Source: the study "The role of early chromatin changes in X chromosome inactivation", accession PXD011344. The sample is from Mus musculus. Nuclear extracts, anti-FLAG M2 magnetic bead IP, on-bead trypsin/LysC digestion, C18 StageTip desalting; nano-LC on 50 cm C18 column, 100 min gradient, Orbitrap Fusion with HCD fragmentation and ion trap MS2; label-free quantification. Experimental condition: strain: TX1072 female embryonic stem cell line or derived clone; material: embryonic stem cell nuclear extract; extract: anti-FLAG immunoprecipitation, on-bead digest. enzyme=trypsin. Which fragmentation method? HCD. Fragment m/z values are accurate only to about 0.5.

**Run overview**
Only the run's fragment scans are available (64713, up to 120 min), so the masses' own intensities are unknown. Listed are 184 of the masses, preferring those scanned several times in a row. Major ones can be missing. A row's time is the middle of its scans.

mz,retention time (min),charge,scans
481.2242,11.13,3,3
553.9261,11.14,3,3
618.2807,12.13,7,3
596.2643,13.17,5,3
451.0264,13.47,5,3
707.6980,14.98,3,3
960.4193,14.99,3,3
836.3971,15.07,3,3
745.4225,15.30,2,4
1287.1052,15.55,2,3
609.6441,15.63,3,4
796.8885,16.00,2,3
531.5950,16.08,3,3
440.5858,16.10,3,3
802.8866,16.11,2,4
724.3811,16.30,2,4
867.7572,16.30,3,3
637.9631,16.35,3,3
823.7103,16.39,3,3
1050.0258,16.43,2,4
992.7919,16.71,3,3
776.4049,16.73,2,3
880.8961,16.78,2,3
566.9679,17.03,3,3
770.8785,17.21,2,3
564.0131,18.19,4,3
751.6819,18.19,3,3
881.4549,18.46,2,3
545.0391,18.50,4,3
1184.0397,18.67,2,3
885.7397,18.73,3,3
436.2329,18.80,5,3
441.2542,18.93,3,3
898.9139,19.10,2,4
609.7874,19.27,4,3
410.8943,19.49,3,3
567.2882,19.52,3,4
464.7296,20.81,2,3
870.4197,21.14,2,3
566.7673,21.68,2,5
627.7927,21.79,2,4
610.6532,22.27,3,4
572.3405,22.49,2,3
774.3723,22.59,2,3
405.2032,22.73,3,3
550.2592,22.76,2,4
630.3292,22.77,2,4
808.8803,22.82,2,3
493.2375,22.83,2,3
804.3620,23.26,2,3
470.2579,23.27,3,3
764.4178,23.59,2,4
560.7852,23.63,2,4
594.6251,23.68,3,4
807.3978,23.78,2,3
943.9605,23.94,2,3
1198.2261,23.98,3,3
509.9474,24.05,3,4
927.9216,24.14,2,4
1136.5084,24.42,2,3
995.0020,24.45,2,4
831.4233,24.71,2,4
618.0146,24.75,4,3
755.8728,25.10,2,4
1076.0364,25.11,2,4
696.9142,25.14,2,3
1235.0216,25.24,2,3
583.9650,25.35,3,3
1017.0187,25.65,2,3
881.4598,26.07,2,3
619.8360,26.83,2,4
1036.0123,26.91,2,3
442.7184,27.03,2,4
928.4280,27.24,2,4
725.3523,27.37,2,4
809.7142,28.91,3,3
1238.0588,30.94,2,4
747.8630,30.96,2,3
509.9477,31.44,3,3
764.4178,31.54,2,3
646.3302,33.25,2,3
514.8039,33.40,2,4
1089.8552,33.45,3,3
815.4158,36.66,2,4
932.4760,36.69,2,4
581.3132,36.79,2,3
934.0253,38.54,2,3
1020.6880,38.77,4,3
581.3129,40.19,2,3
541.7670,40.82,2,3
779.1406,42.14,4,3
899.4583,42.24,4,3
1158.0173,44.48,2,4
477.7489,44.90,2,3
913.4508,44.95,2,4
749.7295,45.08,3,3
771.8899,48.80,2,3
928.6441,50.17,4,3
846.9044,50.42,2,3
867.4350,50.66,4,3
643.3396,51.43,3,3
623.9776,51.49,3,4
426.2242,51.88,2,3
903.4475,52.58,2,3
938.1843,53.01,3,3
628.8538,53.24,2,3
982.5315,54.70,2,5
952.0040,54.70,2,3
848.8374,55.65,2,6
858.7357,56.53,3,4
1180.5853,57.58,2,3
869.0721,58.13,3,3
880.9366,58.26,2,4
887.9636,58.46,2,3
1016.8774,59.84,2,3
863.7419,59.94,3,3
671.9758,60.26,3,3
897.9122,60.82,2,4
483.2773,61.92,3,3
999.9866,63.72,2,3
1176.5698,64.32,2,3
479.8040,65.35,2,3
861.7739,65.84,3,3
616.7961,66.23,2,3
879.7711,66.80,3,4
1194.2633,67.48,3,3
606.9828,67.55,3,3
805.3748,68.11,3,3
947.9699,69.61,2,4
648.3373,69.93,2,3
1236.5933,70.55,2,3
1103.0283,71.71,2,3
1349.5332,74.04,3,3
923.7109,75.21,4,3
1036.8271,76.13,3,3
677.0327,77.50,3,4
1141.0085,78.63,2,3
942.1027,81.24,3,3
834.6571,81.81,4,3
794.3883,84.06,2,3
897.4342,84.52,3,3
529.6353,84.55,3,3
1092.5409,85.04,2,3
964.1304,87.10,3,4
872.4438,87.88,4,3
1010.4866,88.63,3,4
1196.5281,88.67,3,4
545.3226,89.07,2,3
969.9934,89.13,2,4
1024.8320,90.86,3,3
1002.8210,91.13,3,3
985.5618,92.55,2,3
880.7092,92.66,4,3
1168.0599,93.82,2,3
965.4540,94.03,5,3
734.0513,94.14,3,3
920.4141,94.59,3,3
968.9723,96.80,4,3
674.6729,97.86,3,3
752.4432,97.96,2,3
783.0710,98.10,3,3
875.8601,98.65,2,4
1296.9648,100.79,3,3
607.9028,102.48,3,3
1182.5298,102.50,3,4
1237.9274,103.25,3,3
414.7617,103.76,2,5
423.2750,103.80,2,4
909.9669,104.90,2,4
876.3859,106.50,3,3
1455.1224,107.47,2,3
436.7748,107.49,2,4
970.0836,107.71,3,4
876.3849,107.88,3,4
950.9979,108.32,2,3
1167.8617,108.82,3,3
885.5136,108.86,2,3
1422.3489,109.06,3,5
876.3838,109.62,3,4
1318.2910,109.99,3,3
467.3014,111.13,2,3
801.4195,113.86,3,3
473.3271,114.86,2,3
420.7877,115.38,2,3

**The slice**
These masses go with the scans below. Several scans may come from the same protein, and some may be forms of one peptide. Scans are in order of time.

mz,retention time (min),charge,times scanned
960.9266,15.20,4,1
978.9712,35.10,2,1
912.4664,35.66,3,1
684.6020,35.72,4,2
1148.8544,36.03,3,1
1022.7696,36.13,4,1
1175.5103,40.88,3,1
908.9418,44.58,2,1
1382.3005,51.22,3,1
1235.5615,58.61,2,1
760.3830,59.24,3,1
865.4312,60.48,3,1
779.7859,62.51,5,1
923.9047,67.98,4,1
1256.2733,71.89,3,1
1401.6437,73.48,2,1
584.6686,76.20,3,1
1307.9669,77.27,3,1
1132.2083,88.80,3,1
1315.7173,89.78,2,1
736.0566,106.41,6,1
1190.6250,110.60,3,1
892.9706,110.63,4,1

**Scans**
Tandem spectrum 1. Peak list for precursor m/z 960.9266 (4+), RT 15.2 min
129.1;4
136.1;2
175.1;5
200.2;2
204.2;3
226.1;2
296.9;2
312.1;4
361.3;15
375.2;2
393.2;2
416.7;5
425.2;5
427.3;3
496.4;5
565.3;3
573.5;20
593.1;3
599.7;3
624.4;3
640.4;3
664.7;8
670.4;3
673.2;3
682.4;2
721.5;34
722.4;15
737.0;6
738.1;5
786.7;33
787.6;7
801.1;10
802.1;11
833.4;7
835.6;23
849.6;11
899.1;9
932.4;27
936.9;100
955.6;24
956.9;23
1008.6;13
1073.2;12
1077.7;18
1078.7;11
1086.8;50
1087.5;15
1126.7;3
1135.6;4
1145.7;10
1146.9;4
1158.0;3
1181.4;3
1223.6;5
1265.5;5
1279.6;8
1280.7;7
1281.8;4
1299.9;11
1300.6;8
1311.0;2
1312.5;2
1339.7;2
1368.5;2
Proposed sequence: SSEPVREDSSGMHHENQTYPPYS[+79.9663]PQAQPQAIHR
How sure: very likely
From: Tight junction protein 1 (Tjp1, P39447)
Fragment matches: 136.1 is imm(Y), 312.1 is y2, 361.3 is y6 2+, 496.4 is y4, 573.5 is y10 2+, 624.4 is y5, 721.5 is y6, 722.4 is y6 isotope, 786.7 is y14-H3PO4 2+, 833.4 is b15 2+, 835.6 is y14 2+, 849.6 is y7, 936.9 is prec-H3PO4 4+, 956.9 is prec-H2O 4+, 1073.2 is b28 3+, 1077.7 is b19-H2O 2+, 1086.8 is b19 2+, 1145.7 is y10, 1146.9 is y10 isotope, 1299.9 is b23-H3PO4 2+

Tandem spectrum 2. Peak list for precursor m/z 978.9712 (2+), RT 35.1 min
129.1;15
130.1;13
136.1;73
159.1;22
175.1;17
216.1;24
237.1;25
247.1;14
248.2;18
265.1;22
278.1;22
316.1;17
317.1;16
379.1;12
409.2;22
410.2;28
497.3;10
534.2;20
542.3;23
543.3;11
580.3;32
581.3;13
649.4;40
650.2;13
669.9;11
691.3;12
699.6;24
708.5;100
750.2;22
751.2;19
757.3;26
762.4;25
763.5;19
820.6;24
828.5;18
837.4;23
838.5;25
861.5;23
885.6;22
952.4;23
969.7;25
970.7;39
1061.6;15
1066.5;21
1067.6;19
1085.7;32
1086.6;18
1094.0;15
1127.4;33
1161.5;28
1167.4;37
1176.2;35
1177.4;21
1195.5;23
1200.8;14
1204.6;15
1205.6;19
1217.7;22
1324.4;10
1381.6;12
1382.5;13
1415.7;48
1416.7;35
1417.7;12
Proposed sequence: YTYNPNTNQVIDTNATK
How sure: near certain
From: Retroelement silencing factor 1 (Resf1, Q5DTW7)
Fragment matches: 129.1 is y1-H2O, 237.1 is a2, 247.1 is b2-H2O, 248.2 is y2, 265.1 is b2, 410.2 is b3-H2O, 534.2 is y5, 542.3 is b4, 543.3 is b4 isotope, 649.4 is y6, 650.2 is y6 isotope, 708.5 is y13 2+, 762.4 is y7, 837.4 is b7-NH3, 861.5 is y8, 1195.5 is b10, 1204.6 is y11, 1415.7 is y13, 1416.7 is y13 isotope

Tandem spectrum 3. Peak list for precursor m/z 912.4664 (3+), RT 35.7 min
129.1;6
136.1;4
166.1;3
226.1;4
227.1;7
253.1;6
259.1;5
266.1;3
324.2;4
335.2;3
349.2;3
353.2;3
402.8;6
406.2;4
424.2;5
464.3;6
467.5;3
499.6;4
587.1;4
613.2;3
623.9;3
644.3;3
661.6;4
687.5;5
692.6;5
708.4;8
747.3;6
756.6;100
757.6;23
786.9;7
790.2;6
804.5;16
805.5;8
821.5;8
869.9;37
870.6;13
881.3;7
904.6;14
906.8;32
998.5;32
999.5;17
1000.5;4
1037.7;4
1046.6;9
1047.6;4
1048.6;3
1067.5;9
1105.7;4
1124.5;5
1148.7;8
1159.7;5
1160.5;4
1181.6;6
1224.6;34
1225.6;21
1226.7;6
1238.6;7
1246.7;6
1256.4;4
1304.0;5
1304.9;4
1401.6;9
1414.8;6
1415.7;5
Proposed sequence: KPDVSGSGAGAAPEPPASLLEPSRETSK
How sure: near certain
From: Protein phosphatase Slingshot homolog 1 (Ssh1, Q76I79)
Fragment matches: 129.1 is y1-H2O, 226.1 is b2, 324.2 is b3-NH3, 335.2 is y3, 402.8 is y7 2+, 464.3 is y4, 467.5 is y8 2+, 623.9 is y11 2+, 756.6 is y14 2+, 804.5 is y7, 805.5 is y7 isotope, 869.9 is y16 2+ or y27 3+, 906.8 is prec-H2O 3+, 998.5 is b12, 999.5 is b12 isotope, 1046.6 is y9, 1047.6 is y9 isotope, 1067.5 is y22-H2O 2+ or a13, 1148.7 is y24 2+, 1159.7 is y10, 1160.5 is y10 isotope, 1224.6 is b14, 1225.6 is b14 isotope, 1246.7 is y11, 1401.6 is b16-NH3, 1414.8 is y13, 1415.7 is y13 isotope

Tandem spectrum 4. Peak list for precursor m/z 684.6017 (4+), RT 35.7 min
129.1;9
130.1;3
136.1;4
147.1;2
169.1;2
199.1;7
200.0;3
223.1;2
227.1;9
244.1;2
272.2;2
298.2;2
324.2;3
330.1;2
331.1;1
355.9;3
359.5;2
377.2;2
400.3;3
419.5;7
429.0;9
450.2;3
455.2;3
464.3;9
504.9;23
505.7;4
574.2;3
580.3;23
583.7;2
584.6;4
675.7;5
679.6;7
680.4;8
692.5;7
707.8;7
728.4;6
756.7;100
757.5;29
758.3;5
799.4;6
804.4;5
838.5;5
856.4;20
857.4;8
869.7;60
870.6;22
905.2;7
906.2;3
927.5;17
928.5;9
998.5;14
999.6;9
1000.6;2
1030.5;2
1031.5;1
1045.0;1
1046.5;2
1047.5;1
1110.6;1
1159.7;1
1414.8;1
Same neutral mass as scan 3, in a different charge state and at about the same time. Recurring here: that scan's b12, y7, y9, y10, y13 and y14 2+.
Proposed sequence: KPDVSGSGAGAAPEPPASLLEPSRETSK
How sure: near certain
From: Protein phosphatase Slingshot homolog 1 (Ssh1, Q76I79)
Fragment matches: 129.1 is y1-H2O, 147.1 is y1, 324.2 is b3-NH3, 400.3 is b9 2+, 429.0 is b10 2+, 464.3 is y4 or b11 2+, 504.9 is y14 3+, 580.3 is y10 2+ or y16 3+, 728.4 is b8, 756.7 is y14 2+, 799.4 is b9, 804.4 is y7, 838.5 is b10-H2O, 856.4 is b10, 857.4 is b10 isotope, 869.7 is y16 2+, 905.2 is y17 2+, 927.5 is b11, 928.5 is b11 isotope, 998.5 is b12, 999.6 is b12 isotope, 1046.5 is y9, 1047.5 is y9 isotope, 1159.7 is y10, 1414.8 is y13

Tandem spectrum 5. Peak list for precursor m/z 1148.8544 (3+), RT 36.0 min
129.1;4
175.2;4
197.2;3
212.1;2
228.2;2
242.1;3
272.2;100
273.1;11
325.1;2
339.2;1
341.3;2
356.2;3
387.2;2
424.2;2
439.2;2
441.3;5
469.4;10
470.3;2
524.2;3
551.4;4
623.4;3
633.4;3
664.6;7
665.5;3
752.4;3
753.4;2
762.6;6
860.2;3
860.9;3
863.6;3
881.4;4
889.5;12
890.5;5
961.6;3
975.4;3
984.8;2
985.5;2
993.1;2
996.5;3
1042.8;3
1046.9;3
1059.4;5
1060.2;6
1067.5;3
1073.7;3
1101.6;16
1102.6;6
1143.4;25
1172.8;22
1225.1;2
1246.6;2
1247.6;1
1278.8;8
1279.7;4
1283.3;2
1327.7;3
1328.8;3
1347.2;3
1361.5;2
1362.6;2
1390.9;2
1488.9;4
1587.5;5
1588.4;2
Proposed sequence: KVQIPVSHPDPEPVSDNEDDSYDEEVHDPR
How sure: near certain
From: Tight junction protein 1 (Tjp1, P39447)
Fragment matches: 175.2 is y1, 228.2 is b2, 272.2 is y2, 356.2 is b3, 387.2 is y3, 469.4 is b4, 470.3 is b4 isotope, 524.2 is y4, 551.4 is b10 2+, 623.4 is y5, 664.6 is b12 2+, 665.5 is b6, 863.6 is b16 2+, 881.4 is y7, 889.5 is b8, 890.5 is b8 isotope, 961.6 is y16 2+, 996.5 is y8, 1059.4 is y18 2+, 1101.6 is b10, 1102.6 is b10 isotope, 1172.8 is y20 2+, 1225.1 is b22 2+, 1246.6 is y10, 1247.6 is y10 isotope, 1327.7 is b12, 1328.8 is b12 isotope, 1361.5 is y11, 1362.6 is y11 isotope

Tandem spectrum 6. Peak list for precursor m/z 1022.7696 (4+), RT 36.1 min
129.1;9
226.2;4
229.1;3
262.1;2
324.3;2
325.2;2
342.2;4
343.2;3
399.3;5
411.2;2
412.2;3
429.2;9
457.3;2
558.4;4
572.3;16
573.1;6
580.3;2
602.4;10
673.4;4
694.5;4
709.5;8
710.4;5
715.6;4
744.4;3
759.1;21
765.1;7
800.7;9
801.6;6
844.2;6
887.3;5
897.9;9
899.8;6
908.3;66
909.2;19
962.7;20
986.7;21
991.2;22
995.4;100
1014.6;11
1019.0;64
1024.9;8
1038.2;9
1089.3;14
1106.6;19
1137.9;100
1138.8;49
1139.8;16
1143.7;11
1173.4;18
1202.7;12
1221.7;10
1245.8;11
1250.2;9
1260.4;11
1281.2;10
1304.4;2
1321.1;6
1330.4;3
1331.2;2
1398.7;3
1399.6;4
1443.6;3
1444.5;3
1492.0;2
Proposed sequence: KDVNDTASFKPPEVASKPPGASLAGPKPVPQSQFSEHDK
How sure: near certain
From: Tight junction protein 1 (Tjp1, P39447)
Fragment matches: 129.1 is y1-H2O, 226.2 is b2-H2O, 229.1 is b4 2+, 262.1 is y2, 399.3 is y3, 429.2 is a4, 457.3 is b4, 572.3 is b5, 573.1 is b5 isotope, 602.4 is b11 2+, 673.4 is b6, 715.6 is b13 2+, 759.1 is y22 3+, 765.1 is b14 2+, 800.7 is b15 2+, 844.2 is b16 2+, 887.3 is y26 3+, 897.9 is b27 3+, 908.3 is b17 2+, 962.7 is y28 3+, 995.4 is b30 3+, 1038.2 is b31 3+, 1089.3 is y21 2+, 1106.6 is b10, 1137.9 is y22 2+, 1173.4 is y34 3+, 1202.7 is y10, 1330.4 is y26 2+, 1398.7 is y12, 1399.6 is y12 isotope, 1492.0 is y29 2+

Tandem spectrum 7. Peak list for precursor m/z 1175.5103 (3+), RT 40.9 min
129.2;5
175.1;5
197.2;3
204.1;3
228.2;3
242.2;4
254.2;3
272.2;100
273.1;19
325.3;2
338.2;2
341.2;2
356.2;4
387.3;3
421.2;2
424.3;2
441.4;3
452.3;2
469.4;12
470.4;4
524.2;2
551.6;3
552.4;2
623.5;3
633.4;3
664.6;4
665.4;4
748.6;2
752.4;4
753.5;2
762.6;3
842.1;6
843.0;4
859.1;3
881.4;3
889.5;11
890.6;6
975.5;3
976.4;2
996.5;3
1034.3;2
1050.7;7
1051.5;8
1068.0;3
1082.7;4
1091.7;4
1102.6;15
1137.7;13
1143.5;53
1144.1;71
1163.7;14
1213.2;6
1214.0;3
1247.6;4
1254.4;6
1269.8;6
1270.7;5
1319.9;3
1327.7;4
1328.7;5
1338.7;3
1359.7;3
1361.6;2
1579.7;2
Compared with scan 5, the neutral mass is about 79.97 Da heavier. The peaks in common include scan 5's y1, y2, y3, y4, y5, y7, y8 and y11.
Proposed sequence: KVQIPVSHPDPEPVS[+79.9663]DNEDDSYDEEVHDPR
How sure: likely
Close rivals: KVQIPVSHPDPEPVSDNEDDS[+79.9663]YDEEVHDPR - long shot
Positional isomers that this scan does not fully resolve.
From: Tight junction protein 1 (Tjp1, P39447), if the peptide is right
Fragment matches for the leading candidate: 175.1 is y1, 228.2 is b2, 254.2 is y2-H2O, 272.2 is y2, 338.2 is b3-H2O, 356.2 is b3, 387.3 is y3, 469.4 is b4, 470.4 is b4 isotope, 524.2 is y4, 623.5 is y5, 665.4 is b6, 881.4 is y7, 889.5 is b8, 890.6 is b8 isotope, 996.5 is y8, 1082.7 is b19 2+, 1163.7 is y20-H3PO4 2+ or y19 2+, 1327.7 is b12, 1361.6 is y11

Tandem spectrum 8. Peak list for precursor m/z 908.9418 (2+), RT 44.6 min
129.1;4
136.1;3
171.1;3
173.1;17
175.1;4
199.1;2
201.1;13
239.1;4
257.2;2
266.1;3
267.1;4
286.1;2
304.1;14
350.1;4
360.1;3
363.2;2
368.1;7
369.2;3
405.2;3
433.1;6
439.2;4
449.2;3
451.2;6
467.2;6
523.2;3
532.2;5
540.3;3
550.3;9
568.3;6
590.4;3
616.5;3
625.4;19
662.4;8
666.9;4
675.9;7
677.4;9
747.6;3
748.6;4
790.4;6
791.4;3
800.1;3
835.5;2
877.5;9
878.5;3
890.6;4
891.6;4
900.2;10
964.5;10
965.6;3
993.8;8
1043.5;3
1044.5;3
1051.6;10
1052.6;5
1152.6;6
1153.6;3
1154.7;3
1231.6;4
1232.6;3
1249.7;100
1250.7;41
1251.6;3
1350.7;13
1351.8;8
Proposed sequence: TVCYTPTSSSISSNLTR
How sure: near certain
From: Protein phosphatase Slingshot homolog 1 (Ssh1, Q76I79)
Fragment matches: 136.1 is imm(Y), 173.1 is a2, 175.1 is y1, 201.1 is b2, 286.1 is b3-H2O, 304.1 is b3, 439.2 is a4, 449.2 is b4-H2O, 467.2 is b4, 540.3 is a5, 550.3 is b5-H2O, 568.3 is b5, 590.4 is y5, 625.4 is y12 2+, 675.9 is y13 2+, 677.4 is y6, 790.4 is y7, 791.4 is y7 isotope, 835.5 is b8-H2O, 877.5 is y8, 878.5 is y8 isotope, 900.2 is prec-H2O 2+, 964.5 is y9, 965.6 is y9 isotope, 1051.6 is y10, 1052.6 is y10 isotope, 1152.6 is y11, 1153.6 is y11 isotope, 1231.6 is y12-H2O, 1249.7 is y12, 1250.7 is y12 isotope, 1350.7 is y13, 1351.8 is y13 isotope

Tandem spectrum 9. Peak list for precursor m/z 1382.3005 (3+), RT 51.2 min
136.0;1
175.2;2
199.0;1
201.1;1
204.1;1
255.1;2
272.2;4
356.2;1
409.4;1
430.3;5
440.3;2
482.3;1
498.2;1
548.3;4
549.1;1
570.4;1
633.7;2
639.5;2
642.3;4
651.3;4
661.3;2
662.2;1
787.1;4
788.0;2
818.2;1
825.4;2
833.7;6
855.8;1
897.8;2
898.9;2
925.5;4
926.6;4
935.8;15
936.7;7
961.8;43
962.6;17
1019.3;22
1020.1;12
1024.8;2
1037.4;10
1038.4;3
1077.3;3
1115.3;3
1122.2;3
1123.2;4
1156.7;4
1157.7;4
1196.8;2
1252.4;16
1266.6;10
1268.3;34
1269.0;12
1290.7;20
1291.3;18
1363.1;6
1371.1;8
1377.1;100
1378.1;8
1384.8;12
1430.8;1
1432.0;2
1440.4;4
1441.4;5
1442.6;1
Proposed sequence: FEDRIPTYEDQWSYYDDKQPYQPRPFENQHPR
How sure: very likely
From: Tight junction protein 1 (Tjp1, P39447)
Fragment matches: 175.2 is y1, 272.2 is y2, 430.3 is b7 2+, 548.3 is b4, 549.1 is b4 isotope, 651.3 is y5, 661.3 is b5, 662.2 is b5 isotope, 833.7 is y13 2+, 961.8 is y15 2+, 1019.3 is y16 2+, 1252.4 is y29 3+, 1266.6 is b10, 1290.7 is y30 3+, 1440.4 is y22 2+

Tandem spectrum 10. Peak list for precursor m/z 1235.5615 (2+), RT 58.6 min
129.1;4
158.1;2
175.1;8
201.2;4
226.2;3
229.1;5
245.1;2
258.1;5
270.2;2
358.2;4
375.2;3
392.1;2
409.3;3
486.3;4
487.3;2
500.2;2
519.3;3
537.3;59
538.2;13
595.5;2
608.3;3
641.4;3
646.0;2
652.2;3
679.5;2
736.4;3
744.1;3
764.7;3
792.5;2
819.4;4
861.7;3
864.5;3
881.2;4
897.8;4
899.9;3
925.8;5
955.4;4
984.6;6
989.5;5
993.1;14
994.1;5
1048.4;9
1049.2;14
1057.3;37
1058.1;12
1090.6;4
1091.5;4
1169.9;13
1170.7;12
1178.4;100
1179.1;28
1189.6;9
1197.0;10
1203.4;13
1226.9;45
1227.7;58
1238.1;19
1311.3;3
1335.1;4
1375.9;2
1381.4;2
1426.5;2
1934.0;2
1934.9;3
Proposed sequence: DLEQPSYRYEVSSYTDQFSR
How sure: near certain
From: Tight junction protein 1 (Tjp1, P39447)
Fragment matches: 158.1 is y1-NH3, 175.1 is y1, 201.2 is a2, 229.1 is b2, 245.1 is y2-NH3, 358.2 is b3, 409.3 is y3, 486.3 is b4, 519.3 is y4-H2O, 537.3 is y4, 538.2 is y4 isotope, 595.5 is y10 2+, 641.4 is b10 2+, 736.4 is y6-NH3, 819.4 is y13 2+, 989.5 is b8, 993.1 is y16 2+, 1057.3 is y17 2+, 1090.6 is y9, 1178.4 is y19 2+, 1189.6 is y10, 1226.9 is prec-H2O 2+, 1934.0 is b16, 1934.9 is b16 isotope

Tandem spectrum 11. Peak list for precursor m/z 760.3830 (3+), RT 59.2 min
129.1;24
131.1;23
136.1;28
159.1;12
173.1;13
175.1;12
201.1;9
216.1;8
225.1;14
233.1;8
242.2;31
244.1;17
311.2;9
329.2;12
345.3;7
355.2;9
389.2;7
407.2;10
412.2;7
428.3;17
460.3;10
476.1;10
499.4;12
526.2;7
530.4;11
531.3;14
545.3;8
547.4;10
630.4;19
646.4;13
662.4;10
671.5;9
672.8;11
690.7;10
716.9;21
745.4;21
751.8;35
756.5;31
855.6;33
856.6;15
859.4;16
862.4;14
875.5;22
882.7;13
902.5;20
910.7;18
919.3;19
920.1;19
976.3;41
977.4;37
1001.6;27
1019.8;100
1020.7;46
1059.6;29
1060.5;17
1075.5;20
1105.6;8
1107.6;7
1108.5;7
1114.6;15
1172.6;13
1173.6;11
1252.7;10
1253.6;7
Proposed sequence: LQSLQSELQFKDAEMNELR
How sure: near certain
From: ATR-interacting protein (Atrip, Q8BMG1)
Fragment matches: 175.1 is y1, 225.1 is b2-NH3, 242.2 is b2, 311.2 is b3-H2O, 329.2 is b3, 531.3 is y4, 662.4 is y5, 690.7 is y11 2+, 745.4 is b13 2+, 855.6 is y14 2+, 862.4 is y7, 976.3 is y16 2+, 1019.8 is y17 2+, 1105.6 is y9, 1252.7 is y10, 1253.6 is y10 isotope

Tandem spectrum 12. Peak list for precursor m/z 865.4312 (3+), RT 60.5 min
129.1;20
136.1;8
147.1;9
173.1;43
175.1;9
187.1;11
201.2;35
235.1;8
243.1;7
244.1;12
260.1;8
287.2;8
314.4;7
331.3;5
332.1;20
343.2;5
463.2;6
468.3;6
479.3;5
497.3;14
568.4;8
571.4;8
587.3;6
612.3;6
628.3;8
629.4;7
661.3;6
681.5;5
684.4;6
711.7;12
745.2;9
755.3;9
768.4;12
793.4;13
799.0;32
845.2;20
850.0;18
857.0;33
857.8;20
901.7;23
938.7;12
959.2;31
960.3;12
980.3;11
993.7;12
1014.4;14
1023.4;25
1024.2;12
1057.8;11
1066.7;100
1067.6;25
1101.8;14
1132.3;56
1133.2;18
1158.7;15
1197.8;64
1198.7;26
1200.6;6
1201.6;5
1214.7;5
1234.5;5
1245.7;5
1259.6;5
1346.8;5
Proposed sequence: SIMMSQDLENVTSKEIRNELEK
How sure: near certain
From: Protein phosphatase Slingshot homolog 1 (Ssh1, Q76I79)
Fragment matches: 129.1 is y1-H2O, 147.1 is y1, 173.1 is a2, 201.2 is b2, 332.1 is b3, 463.2 is b4, 661.3 is b6-NH3, 711.7 is y18 3+, 755.3 is y19 3+, 793.4 is b7, 799.0 is y20 3+, 845.2 is y14 2+, 901.7 is y15 2+, 959.2 is y16 2+, 1023.4 is y17 2+, 1057.8 is y18-H2O 2+, 1066.7 is y18 2+, 1132.3 is y19 2+, 1158.7 is y9, 1197.8 is y20 2+, 1245.7 is y10, 1346.8 is y11

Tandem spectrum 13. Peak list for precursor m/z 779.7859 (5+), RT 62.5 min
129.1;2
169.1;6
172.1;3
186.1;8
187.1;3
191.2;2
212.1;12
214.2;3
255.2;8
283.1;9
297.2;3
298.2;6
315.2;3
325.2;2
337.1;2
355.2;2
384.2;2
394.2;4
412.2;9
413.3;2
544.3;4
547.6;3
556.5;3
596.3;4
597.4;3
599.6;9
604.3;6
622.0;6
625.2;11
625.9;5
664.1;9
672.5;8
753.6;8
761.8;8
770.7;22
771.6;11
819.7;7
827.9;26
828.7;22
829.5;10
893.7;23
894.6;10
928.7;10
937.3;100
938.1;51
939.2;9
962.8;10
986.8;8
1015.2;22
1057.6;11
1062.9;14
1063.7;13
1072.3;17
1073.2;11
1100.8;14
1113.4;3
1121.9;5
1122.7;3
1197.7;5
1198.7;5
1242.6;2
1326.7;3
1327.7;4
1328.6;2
Proposed sequence: GGPAEGQLQENDRVAMVNGVSMDNVEHAFAVQQLRK
How sure: near certain
From: Tight junction protein 1 (Tjp1, P39447)
Fragment matches: 129.1 is y1-H2O, 212.1 is b3, 255.2 is a4, 283.1 is b4, 384.2 is a5, 394.2 is b5-H2O, 412.2 is b5, 413.3 is b5 isotope, 544.3 is y4, 599.6 is y10 2+, 664.1 is y11 2+, 672.5 is y5, 761.8 is b15 2+, 770.7 is y13 2+, 827.9 is y14 2+ or b16 2+, 893.7 is y15 2+, 937.3 is y16 2+, 962.8 is b19 2+, 986.8 is y17 2+, 1015.2 is y18 2+, 1072.3 is y19 2+, 1121.9 is y20 2+, 1197.7 is y10, 1326.7 is y11

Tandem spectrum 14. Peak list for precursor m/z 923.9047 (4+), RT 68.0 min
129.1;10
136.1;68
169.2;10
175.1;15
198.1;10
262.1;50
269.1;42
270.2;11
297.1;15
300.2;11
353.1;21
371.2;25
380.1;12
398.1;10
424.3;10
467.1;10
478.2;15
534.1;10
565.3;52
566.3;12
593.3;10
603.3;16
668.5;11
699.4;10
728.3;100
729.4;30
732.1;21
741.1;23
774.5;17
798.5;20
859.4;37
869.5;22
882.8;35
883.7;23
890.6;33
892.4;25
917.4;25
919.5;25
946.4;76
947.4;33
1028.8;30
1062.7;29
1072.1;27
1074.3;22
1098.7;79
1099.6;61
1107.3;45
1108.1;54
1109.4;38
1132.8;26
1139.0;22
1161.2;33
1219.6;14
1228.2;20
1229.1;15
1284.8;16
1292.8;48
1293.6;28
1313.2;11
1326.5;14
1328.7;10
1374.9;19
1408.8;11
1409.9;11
Proposed sequence: AD[-18.0106]GATSDDLDLHDDRLSYLSAPGSEYSMYSTDSR
How sure: long shot
From: Tight junction protein 1 (Tjp1, P39447), if the peptide is right
Fragment matches: 136.1 is imm(Y), 169.2 is b2, 175.1 is y1, 198.1 is a3, 262.1 is y2, 297.1 is b4, 380.1 is b5-H2O, 398.1 is b5, 478.2 is y4, 565.3 is y5, 566.3 is y5 isotope, 728.3 is y6, 729.4 is y6 isotope, 859.4 is y7, 890.6 is b17 2+, 919.5 is prec-H2O 4+, 946.4 is y8, 947.4 is y8 isotope, 1028.8 is b19 2+, 1072.1 is b20 2+, 1098.7 is b21-H2O 2+, 1107.3 is b21 2+, 1109.4 is y9, 1228.2 is b24 2+, 1292.8 is b25 2+, 1408.8 is b27-H2O 2+

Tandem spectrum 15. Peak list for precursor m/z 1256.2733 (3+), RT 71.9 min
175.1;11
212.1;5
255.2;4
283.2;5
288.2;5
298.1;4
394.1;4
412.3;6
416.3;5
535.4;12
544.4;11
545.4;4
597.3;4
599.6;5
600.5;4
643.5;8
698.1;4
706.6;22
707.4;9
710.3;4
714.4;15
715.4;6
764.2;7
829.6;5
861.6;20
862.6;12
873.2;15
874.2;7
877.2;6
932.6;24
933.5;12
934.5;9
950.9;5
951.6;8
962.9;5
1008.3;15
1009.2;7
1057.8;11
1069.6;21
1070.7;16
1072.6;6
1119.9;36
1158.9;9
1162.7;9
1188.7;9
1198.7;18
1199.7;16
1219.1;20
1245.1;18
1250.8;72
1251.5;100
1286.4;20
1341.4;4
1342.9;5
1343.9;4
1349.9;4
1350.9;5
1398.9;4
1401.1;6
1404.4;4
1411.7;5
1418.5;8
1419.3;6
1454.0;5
Compared with scan 13, the neutral mass is about 128.10 Da lighter. Shared peaks include that scan's b3, b4 and b5. Shifted by that mass, divided by the ion's charge: scan 13's y4 to 416.3 (y3 here), y5 to 544.4 (y4 here), y10 to 1069.6 (y9 here), y10 2+ to 535.4 (y9 2+ here), y11 to 1198.7 (y10 here).
Proposed sequence: GGPAEGQLQENDRVAMVNGVSMDNVEHAFAVQQLR
How sure: near certain
From: Tight junction protein 1 (Tjp1, P39447)
Fragment matches: 175.1 is y1, 212.1 is b3, 255.2 is a4, 283.2 is b4, 288.2 is y2, 394.1 is b5-H2O, 412.3 is b5, 416.3 is y3, 535.4 is y9 2+, 544.4 is y4, 545.4 is y4 isotope, 597.3 is b7, 643.5 is y5, 706.6 is y12 2+, 710.3 is b8, 714.4 is y6, 715.4 is y6 isotope, 829.6 is y14 2+, 861.6 is y7, 862.6 is y7 isotope, 873.2 is y15 2+, 877.2 is b17 2+, 932.6 is y8, 933.5 is y8 isotope, 950.9 is y17 2+, 1008.3 is y18 2+, 1057.8 is y19 2+ or y28 3+, 1069.6 is y9, 1070.7 is y9 isotope, 1158.9 is y21 2+, 1162.7 is y31 3+, 1198.7 is y10, 1199.7 is y10 isotope, 1286.4 is y23 2+, 1349.9 is b26 2+, 1411.7 is y12, 1418.5 is b27 2+, 1454.0 is b28 2+

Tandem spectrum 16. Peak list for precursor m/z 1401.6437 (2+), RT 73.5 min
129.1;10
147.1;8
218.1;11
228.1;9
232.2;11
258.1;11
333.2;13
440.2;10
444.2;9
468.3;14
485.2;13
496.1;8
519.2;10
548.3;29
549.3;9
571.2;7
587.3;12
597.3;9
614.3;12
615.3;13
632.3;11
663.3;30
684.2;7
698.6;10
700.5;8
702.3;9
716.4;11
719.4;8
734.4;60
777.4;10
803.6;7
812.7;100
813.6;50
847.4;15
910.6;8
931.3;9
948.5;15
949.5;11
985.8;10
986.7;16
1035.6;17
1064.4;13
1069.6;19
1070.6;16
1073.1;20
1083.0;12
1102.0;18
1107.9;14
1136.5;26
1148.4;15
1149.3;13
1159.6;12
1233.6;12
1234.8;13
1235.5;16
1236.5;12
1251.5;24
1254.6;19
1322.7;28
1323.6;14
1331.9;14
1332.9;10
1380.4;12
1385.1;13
Proposed sequence: LGSLNFSTEDLSSEADTSTIADSQDAK
How sure: near certain
From: Protein phosphatase Slingshot homolog 1 (Ssh1, Q76I79)
Fragment matches: 129.1 is y1-H2O, 147.1 is y1, 218.1 is y2, 258.1 is b3, 333.2 is y3, 444.2 is y4-NH3, 468.3 is b5-NH3, 485.2 is b5, 548.3 is y5, 549.3 is y5 isotope, 614.3 is b6-H2O, 615.3 is b6-NH3, 632.3 is b6, 663.3 is y6, 702.3 is b7-NH3, 719.4 is b7, 734.4 is y7, 847.4 is y8, 948.5 is y9, 949.5 is b9, 1035.6 is y10, 1064.4 is b10, 1136.5 is y11, 1159.6 is b11-H2O, 1233.6 is y12-H2O, 1251.5 is y12, 1322.7 is y13, 1323.6 is y13 isotope

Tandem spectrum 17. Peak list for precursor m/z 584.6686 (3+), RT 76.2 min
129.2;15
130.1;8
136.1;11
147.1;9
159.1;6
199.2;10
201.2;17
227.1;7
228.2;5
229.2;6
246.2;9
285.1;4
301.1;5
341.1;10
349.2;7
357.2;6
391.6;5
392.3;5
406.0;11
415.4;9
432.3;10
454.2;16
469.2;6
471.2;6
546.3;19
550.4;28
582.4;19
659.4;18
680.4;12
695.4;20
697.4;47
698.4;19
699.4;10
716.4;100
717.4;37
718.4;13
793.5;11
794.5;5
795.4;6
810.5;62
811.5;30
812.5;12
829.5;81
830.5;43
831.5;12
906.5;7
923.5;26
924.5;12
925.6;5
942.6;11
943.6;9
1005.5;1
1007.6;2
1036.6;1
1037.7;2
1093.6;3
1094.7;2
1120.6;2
Proposed sequence: DIKPENLLLGLNGEVK
How sure: near certain
From: Aurora kinase C (Aurkc, O88445)
Fragment matches: 129.2 is y1-H2O, 147.1 is y1, 201.2 is a2, 229.2 is b2, 246.2 is y2, 349.2 is b6 2+, 406.0 is b7 2+, 415.4 is y8 2+, 432.3 is y4, 454.2 is b4, 546.3 is y5, 659.4 is y6, 680.4 is b6-NH3 or b13-H2O 2+, 697.4 is b6, 716.4 is y7, 717.4 is y7 isotope, 793.5 is b7-NH3, 810.5 is b7, 811.5 is b7 isotope, 829.5 is y8, 830.5 is y8 isotope, 906.5 is b8-NH3, 923.5 is b8, 924.5 is b8 isotope, 942.6 is y9, 1036.6 is b9, 1093.6 is b10, 1094.7 is b10 isotope

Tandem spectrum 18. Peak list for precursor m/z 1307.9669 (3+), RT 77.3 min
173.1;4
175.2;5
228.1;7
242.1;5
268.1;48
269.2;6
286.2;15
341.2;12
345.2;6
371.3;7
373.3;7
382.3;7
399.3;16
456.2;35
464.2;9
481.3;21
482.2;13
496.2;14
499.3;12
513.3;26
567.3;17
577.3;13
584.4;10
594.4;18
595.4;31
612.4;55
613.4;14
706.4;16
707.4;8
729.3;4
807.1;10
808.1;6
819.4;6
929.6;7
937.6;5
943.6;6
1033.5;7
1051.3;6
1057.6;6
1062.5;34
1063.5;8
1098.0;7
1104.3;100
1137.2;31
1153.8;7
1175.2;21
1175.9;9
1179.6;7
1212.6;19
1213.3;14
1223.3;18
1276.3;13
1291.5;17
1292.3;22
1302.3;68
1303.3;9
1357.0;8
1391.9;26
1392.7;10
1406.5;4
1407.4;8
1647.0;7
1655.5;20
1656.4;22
Proposed sequence: ATLLNVPDLSDSIHSANASERDDISEIQSLASDHSGR with an M+1 precursor
How sure: very likely
From: Tight junction protein 1 (Tjp1, P39447)
Fragment matches: 173.1 is b2, 175.2 is y1, 268.1 is b3-H2O, 286.2 is b3, 371.3 is a4, 382.3 is b4-NH3, 399.3 is b4, 456.2 is y4, 496.2 is b5-NH3, 513.3 is b5, 584.4 is a6, 594.4 is b6-H2O, 595.4 is b6-NH3, 612.4 is b6, 613.4 is b6 isotope, 729.3 is y7, 929.6 is y9, 937.6 is b9, 943.6 is y17 2+, 1057.6 is y10, 1104.3 is y31 3+, 1137.2 is y32 3+, 1175.2 is y33 3+, 1179.6 is y22 2+, 1212.6 is y34 3+, 1223.3 is y23 2+, 1291.5 is y24 2+, 1391.9 is y26 2+, 1655.5 is y31 2+

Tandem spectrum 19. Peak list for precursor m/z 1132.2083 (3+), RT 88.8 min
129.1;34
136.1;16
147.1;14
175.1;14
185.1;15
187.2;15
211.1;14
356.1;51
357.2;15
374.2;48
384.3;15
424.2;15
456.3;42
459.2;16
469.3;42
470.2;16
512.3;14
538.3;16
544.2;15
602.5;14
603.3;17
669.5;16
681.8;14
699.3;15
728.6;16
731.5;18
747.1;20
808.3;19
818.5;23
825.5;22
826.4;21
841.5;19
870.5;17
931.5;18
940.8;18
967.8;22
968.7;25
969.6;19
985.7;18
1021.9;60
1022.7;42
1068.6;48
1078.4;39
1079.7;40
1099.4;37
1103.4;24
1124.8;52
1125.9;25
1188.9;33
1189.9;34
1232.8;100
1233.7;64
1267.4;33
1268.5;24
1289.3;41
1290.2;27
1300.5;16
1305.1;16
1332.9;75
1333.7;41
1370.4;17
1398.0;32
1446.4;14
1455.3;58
Proposed sequence: GSQTIDESLSELAEQMTIEESSSKDNEPIVK
How sure: very likely
From: Cyclin-dependent kinase 17 (Cdk17, Q8K0D0)
Fragment matches: 129.1 is y1-H2O, 147.1 is y1, 356.1 is b4-H2O, 357.2 is b4-H2O isotope, 374.2 is b4, 456.3 is y4, 459.2 is a5, 469.3 is b5-H2O, 602.5 is b6 or y11 2+, 603.3 is y16 3+, 699.3 is y6, 731.5 is b7 or y13 2+, 818.5 is b8, 931.5 is b9, 967.8 is b18 2+ or y17 2+, 1124.8 is y20 2+, 1188.9 is y21 2+, 1232.8 is y22 2+, 1289.3 is y23 2+, 1332.9 is y24 2+ or y12

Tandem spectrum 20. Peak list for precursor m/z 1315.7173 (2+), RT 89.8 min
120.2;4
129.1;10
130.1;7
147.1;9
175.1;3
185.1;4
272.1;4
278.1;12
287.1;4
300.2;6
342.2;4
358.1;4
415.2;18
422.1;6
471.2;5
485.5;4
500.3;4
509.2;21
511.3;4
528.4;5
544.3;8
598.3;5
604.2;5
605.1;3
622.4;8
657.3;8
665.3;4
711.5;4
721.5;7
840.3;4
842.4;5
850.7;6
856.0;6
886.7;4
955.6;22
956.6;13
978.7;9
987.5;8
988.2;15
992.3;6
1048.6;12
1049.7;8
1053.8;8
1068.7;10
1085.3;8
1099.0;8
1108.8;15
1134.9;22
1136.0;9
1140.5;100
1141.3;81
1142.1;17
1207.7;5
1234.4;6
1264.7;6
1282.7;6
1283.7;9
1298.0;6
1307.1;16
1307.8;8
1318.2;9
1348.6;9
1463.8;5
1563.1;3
Proposed sequence: IWDLEGKIIVDELKQEVISTSSK
How sure: near certain
From: Small ribosomal subunit protein RACK1 (Rack1, P68040)
Fragment matches: 129.1 is y1-H2O, 147.1 is y1, 272.1 is a2, 300.2 is b2, 415.2 is b3, 422.1 is y4, 500.3 is a4, 509.2 is y5, 511.3 is b4-NH3, 528.4 is b4, 622.4 is y6, 657.3 is b5, 721.5 is y7, 842.4 is b7, 955.6 is b8, 956.6 is b8 isotope, 978.7 is y18-H2O 2+ or y9, 987.5 is y18 2+, 1068.7 is b9, 1108.8 is y20 2+, 1264.7 is b11-H2O, 1282.7 is b11, 1348.6 is y12, 1463.8 is y13

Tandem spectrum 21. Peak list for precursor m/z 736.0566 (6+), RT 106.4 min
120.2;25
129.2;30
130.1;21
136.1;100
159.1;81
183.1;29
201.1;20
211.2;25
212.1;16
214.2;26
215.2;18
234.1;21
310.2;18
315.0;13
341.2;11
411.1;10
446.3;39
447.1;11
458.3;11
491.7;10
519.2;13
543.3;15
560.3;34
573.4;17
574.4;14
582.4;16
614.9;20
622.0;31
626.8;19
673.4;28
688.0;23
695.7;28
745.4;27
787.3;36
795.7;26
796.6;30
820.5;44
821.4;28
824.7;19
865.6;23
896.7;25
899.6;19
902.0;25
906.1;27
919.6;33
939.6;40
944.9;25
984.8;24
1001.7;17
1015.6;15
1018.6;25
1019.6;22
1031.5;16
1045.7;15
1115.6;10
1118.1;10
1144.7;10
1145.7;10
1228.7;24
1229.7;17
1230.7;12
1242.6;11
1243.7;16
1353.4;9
Proposed sequence: QIIDQDKHALLDVTPNAVDRLNYAQWYPIVVFLNPDSK with an M+2 precursor
How sure: likely
Close rivals: QIIDQDKHALLDVTPN[+0.9840]AVDRLNYAQWYPIVVFLNPDSK with an M+1 precursor - long shot
The 1 Da shift has two readings: isotope or deamidation.
From: Tight junction protein 1 (Tjp1, P39447)
Fragment matches for the leading candidate: 120.2 is imm(F), 129.2 is y1-H2O, 136.1 is imm(Y), 159.1 is imm(W), 214.2 is a2, 234.1 is y2, 446.3 is y4, 447.1 is y4 isotope, 543.3 is y5-NH3, 560.3 is y5, 614.9 is y11 2+, 673.4 is y6, 745.4 is b13 2+, 820.5 is y7, 821.4 is y7 isotope, 919.6 is y8, 1018.6 is y9, 1031.5 is b9-H2O, 1045.7 is y27 3+, 1144.7 is b10-H2O or y30 3+, 1228.7 is y11, 1229.7 is y11 isotope

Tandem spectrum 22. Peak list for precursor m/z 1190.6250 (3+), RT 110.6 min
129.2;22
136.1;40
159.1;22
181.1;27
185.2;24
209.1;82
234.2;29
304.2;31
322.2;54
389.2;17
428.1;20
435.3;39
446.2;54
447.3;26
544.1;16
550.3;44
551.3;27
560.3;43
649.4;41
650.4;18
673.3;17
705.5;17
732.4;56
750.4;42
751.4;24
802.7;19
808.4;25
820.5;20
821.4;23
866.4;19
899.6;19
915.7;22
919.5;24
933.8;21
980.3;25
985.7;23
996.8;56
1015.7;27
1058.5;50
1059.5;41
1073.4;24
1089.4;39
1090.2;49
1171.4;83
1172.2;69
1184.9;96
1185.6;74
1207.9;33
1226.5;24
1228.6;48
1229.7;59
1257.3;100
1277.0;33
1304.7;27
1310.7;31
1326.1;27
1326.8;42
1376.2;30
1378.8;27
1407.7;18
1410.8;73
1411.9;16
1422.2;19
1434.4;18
Proposed sequence: HALLDVTPN[+0.9840]AVDRLNYAQWYPIVVFLNPDSK
How sure: toss-up
Close rivals: HALLDVTPNAVDRLNYAQWYPIVVFLNPDSK with an M+1 precursor - long shot; HALLDVTPNAVDRLN[+0.9840]YAQWYPIVVFLNPDSK - long shot; HALLDVTPNAVDRLNYAQ[+0.9840]WYPIVVFLNPDSK - long shot
From: Tight junction protein 1 (Tjp1, P39447)
Fragment matches for the leading candidate: 129.2 is y1-H2O, 136.1 is imm(Y), 159.1 is imm(W), 181.1 is a2, 209.1 is b2, 234.2 is y2, 322.2 is b3, 428.1 is y4-H2O, 435.3 is b4, 446.2 is y4, 550.3 is b5, 560.3 is y5, 649.4 is b6, 650.4 is b6 isotope, 673.3 is y6, 732.4 is b7-H2O, 750.4 is b7, 751.4 is b7 isotope, 820.5 is y7, 919.5 is y8, 996.8 is b18 2+, 1090.2 is b19 2+, 1171.4 is b20 2+, 1184.9 is prec-H2O 3+, 1228.6 is y11, 1277.0 is b22 2+, 1304.7 is y22 2+, 1326.1 is b23 2+, 1376.2 is b24 2+, 1410.8 is y24 2+

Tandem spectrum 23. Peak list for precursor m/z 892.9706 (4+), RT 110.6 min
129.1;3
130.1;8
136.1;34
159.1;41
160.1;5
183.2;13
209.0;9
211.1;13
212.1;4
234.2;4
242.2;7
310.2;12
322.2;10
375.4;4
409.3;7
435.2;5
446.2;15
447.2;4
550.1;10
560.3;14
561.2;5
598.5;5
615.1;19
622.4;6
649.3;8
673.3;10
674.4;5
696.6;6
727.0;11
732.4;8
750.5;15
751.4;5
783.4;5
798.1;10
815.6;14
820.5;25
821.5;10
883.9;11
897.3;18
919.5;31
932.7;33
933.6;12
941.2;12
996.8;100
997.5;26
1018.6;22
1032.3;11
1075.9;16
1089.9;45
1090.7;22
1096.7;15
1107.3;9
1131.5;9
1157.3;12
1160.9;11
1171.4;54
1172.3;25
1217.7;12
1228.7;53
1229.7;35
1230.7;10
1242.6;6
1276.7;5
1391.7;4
Proposed sequence: HALLDVTPNAVDRLNYAQWYPIVVFLNPDSK
How sure: near certain
From: Tight junction protein 1 (Tjp1, P39447)
Fragment matches: 129.1 is y1-H2O, 130.1 is y1-NH3, 136.1 is imm(Y), 159.1 is imm(W), 209.0 is b2, 234.2 is y2, 322.2 is b3, 435.2 is b4, 446.2 is y4, 447.2 is y4 isotope, 560.3 is y5, 561.2 is y5 isotope, 615.1 is y11 2+ or b12-H2O 2+, 649.3 is b6, 673.3 is y6, 674.4 is y6 isotope, 696.6 is y12 2+, 727.0 is b19 3+, 732.4 is b7-H2O, 750.5 is b7, 751.4 is b7 isotope, 815.6 is b15 2+, 820.5 is y7, 821.5 is y7 isotope, 897.3 is b16 2+, 919.5 is y8, 932.7 is b17 2+, 996.8 is b18 2+, 1018.6 is y9, 1089.9 is b19 2+, 1171.4 is b20 2+, 1228.7 is y11, 1229.7 is y11 isotope, 1391.7 is y12

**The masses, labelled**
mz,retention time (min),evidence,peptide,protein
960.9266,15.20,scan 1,SSEPVREDSSGMHHENQTYPPYS[+79.9663]PQAQPQAIHR,Tjp1
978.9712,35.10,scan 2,YTYNPNTNQVIDTNATK,Resf1
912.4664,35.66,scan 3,KPDVSGSGAGAAPEPPASLLEPSRETSK,Ssh1
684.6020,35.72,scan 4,KPDVSGSGAGAAPEPPASLLEPSRETSK,Ssh1
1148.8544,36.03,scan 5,KVQIPVSHPDPEPVSDNEDDSYDEEVHDPR,Tjp1
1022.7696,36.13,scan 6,KDVNDTASFKPPEVASKPPGASLAGPKPVPQSQFSEHDK,Tjp1
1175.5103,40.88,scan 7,KVQIPVSHPDPEPVS[+79.9663]DNEDDSYDEEVHDPR (uncertain),"Tjp1, if the peptide is right"
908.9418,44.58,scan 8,TVCYTPTSSSISSNLTR,Ssh1
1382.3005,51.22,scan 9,FEDRIPTYEDQWSYYDDKQPYQPRPFENQHPR,Tjp1
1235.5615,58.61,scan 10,DLEQPSYRYEVSSYTDQFSR,Tjp1
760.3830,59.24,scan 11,LQSLQSELQFKDAEMNELR,Atrip
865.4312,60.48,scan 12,SIMMSQDLENVTSKEIRNELEK,Ssh1
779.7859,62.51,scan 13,GGPAEGQLQENDRVAMVNGVSMDNVEHAFAVQQLRK,Tjp1
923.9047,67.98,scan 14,AD[-18.0106]GATSDDLDLHDDRLSYLSAPGSEYSMYSTDSR (only a guess),"Tjp1, if the peptide is right"
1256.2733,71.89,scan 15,GGPAEGQLQENDRVAMVNGVSMDNVEHAFAVQQLR,Tjp1
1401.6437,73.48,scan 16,LGSLNFSTEDLSSEADTSTIADSQDAK,Ssh1
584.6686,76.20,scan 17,DIKPENLLLGLNGEVK,Aurkc
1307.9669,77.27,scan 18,ATLLNVPDLSDSIHSANASERDDISEIQSLASDHSGR with an M+1 precursor,Tjp1
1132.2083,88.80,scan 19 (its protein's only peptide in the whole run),GSQTIDESLSELAEQMTIEESSSKDNEPIVK,Cdk17 (rests on one peptide)
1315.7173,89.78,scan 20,IWDLEGKIIVDELKQEVISTSSK,Rack1
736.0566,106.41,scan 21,QIIDQDKHALLDVTPNAVDRLNYAQWYPIVVFLNPDSK with an M+2 precursor (uncertain),Tjp1
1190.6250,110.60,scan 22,HALLDVTPN[+0.9840]AVDRLNYAQWYPIVVFLNPDSK (modification uncertain),Tjp1
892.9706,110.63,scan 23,HALLDVTPNAVDRLNYAQWYPIVVFLNPDSK,Tjp1

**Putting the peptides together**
- Scans 1, 5, 6, 9, 10, 13, 15, 18, 21, 22 and 23: 10 peptides of Tight junction protein 1 (Tjp1, P39447). These scans cover residues 62-97, 111-140, 266-302, 696-733, 877-909, 1053-1072, 1080-1111 and 1282-1320 of its 1745 residues. Scans 7 and 14 may belong here too.
- Scans 3, 4, 8, 12 and 16: 4 peptides of Protein phosphatase Slingshot homolog 1 (Ssh1, Q76I79). These scans cover residues 261-282, 725-752, 910-926 and 974-1000 of its 1042 residues.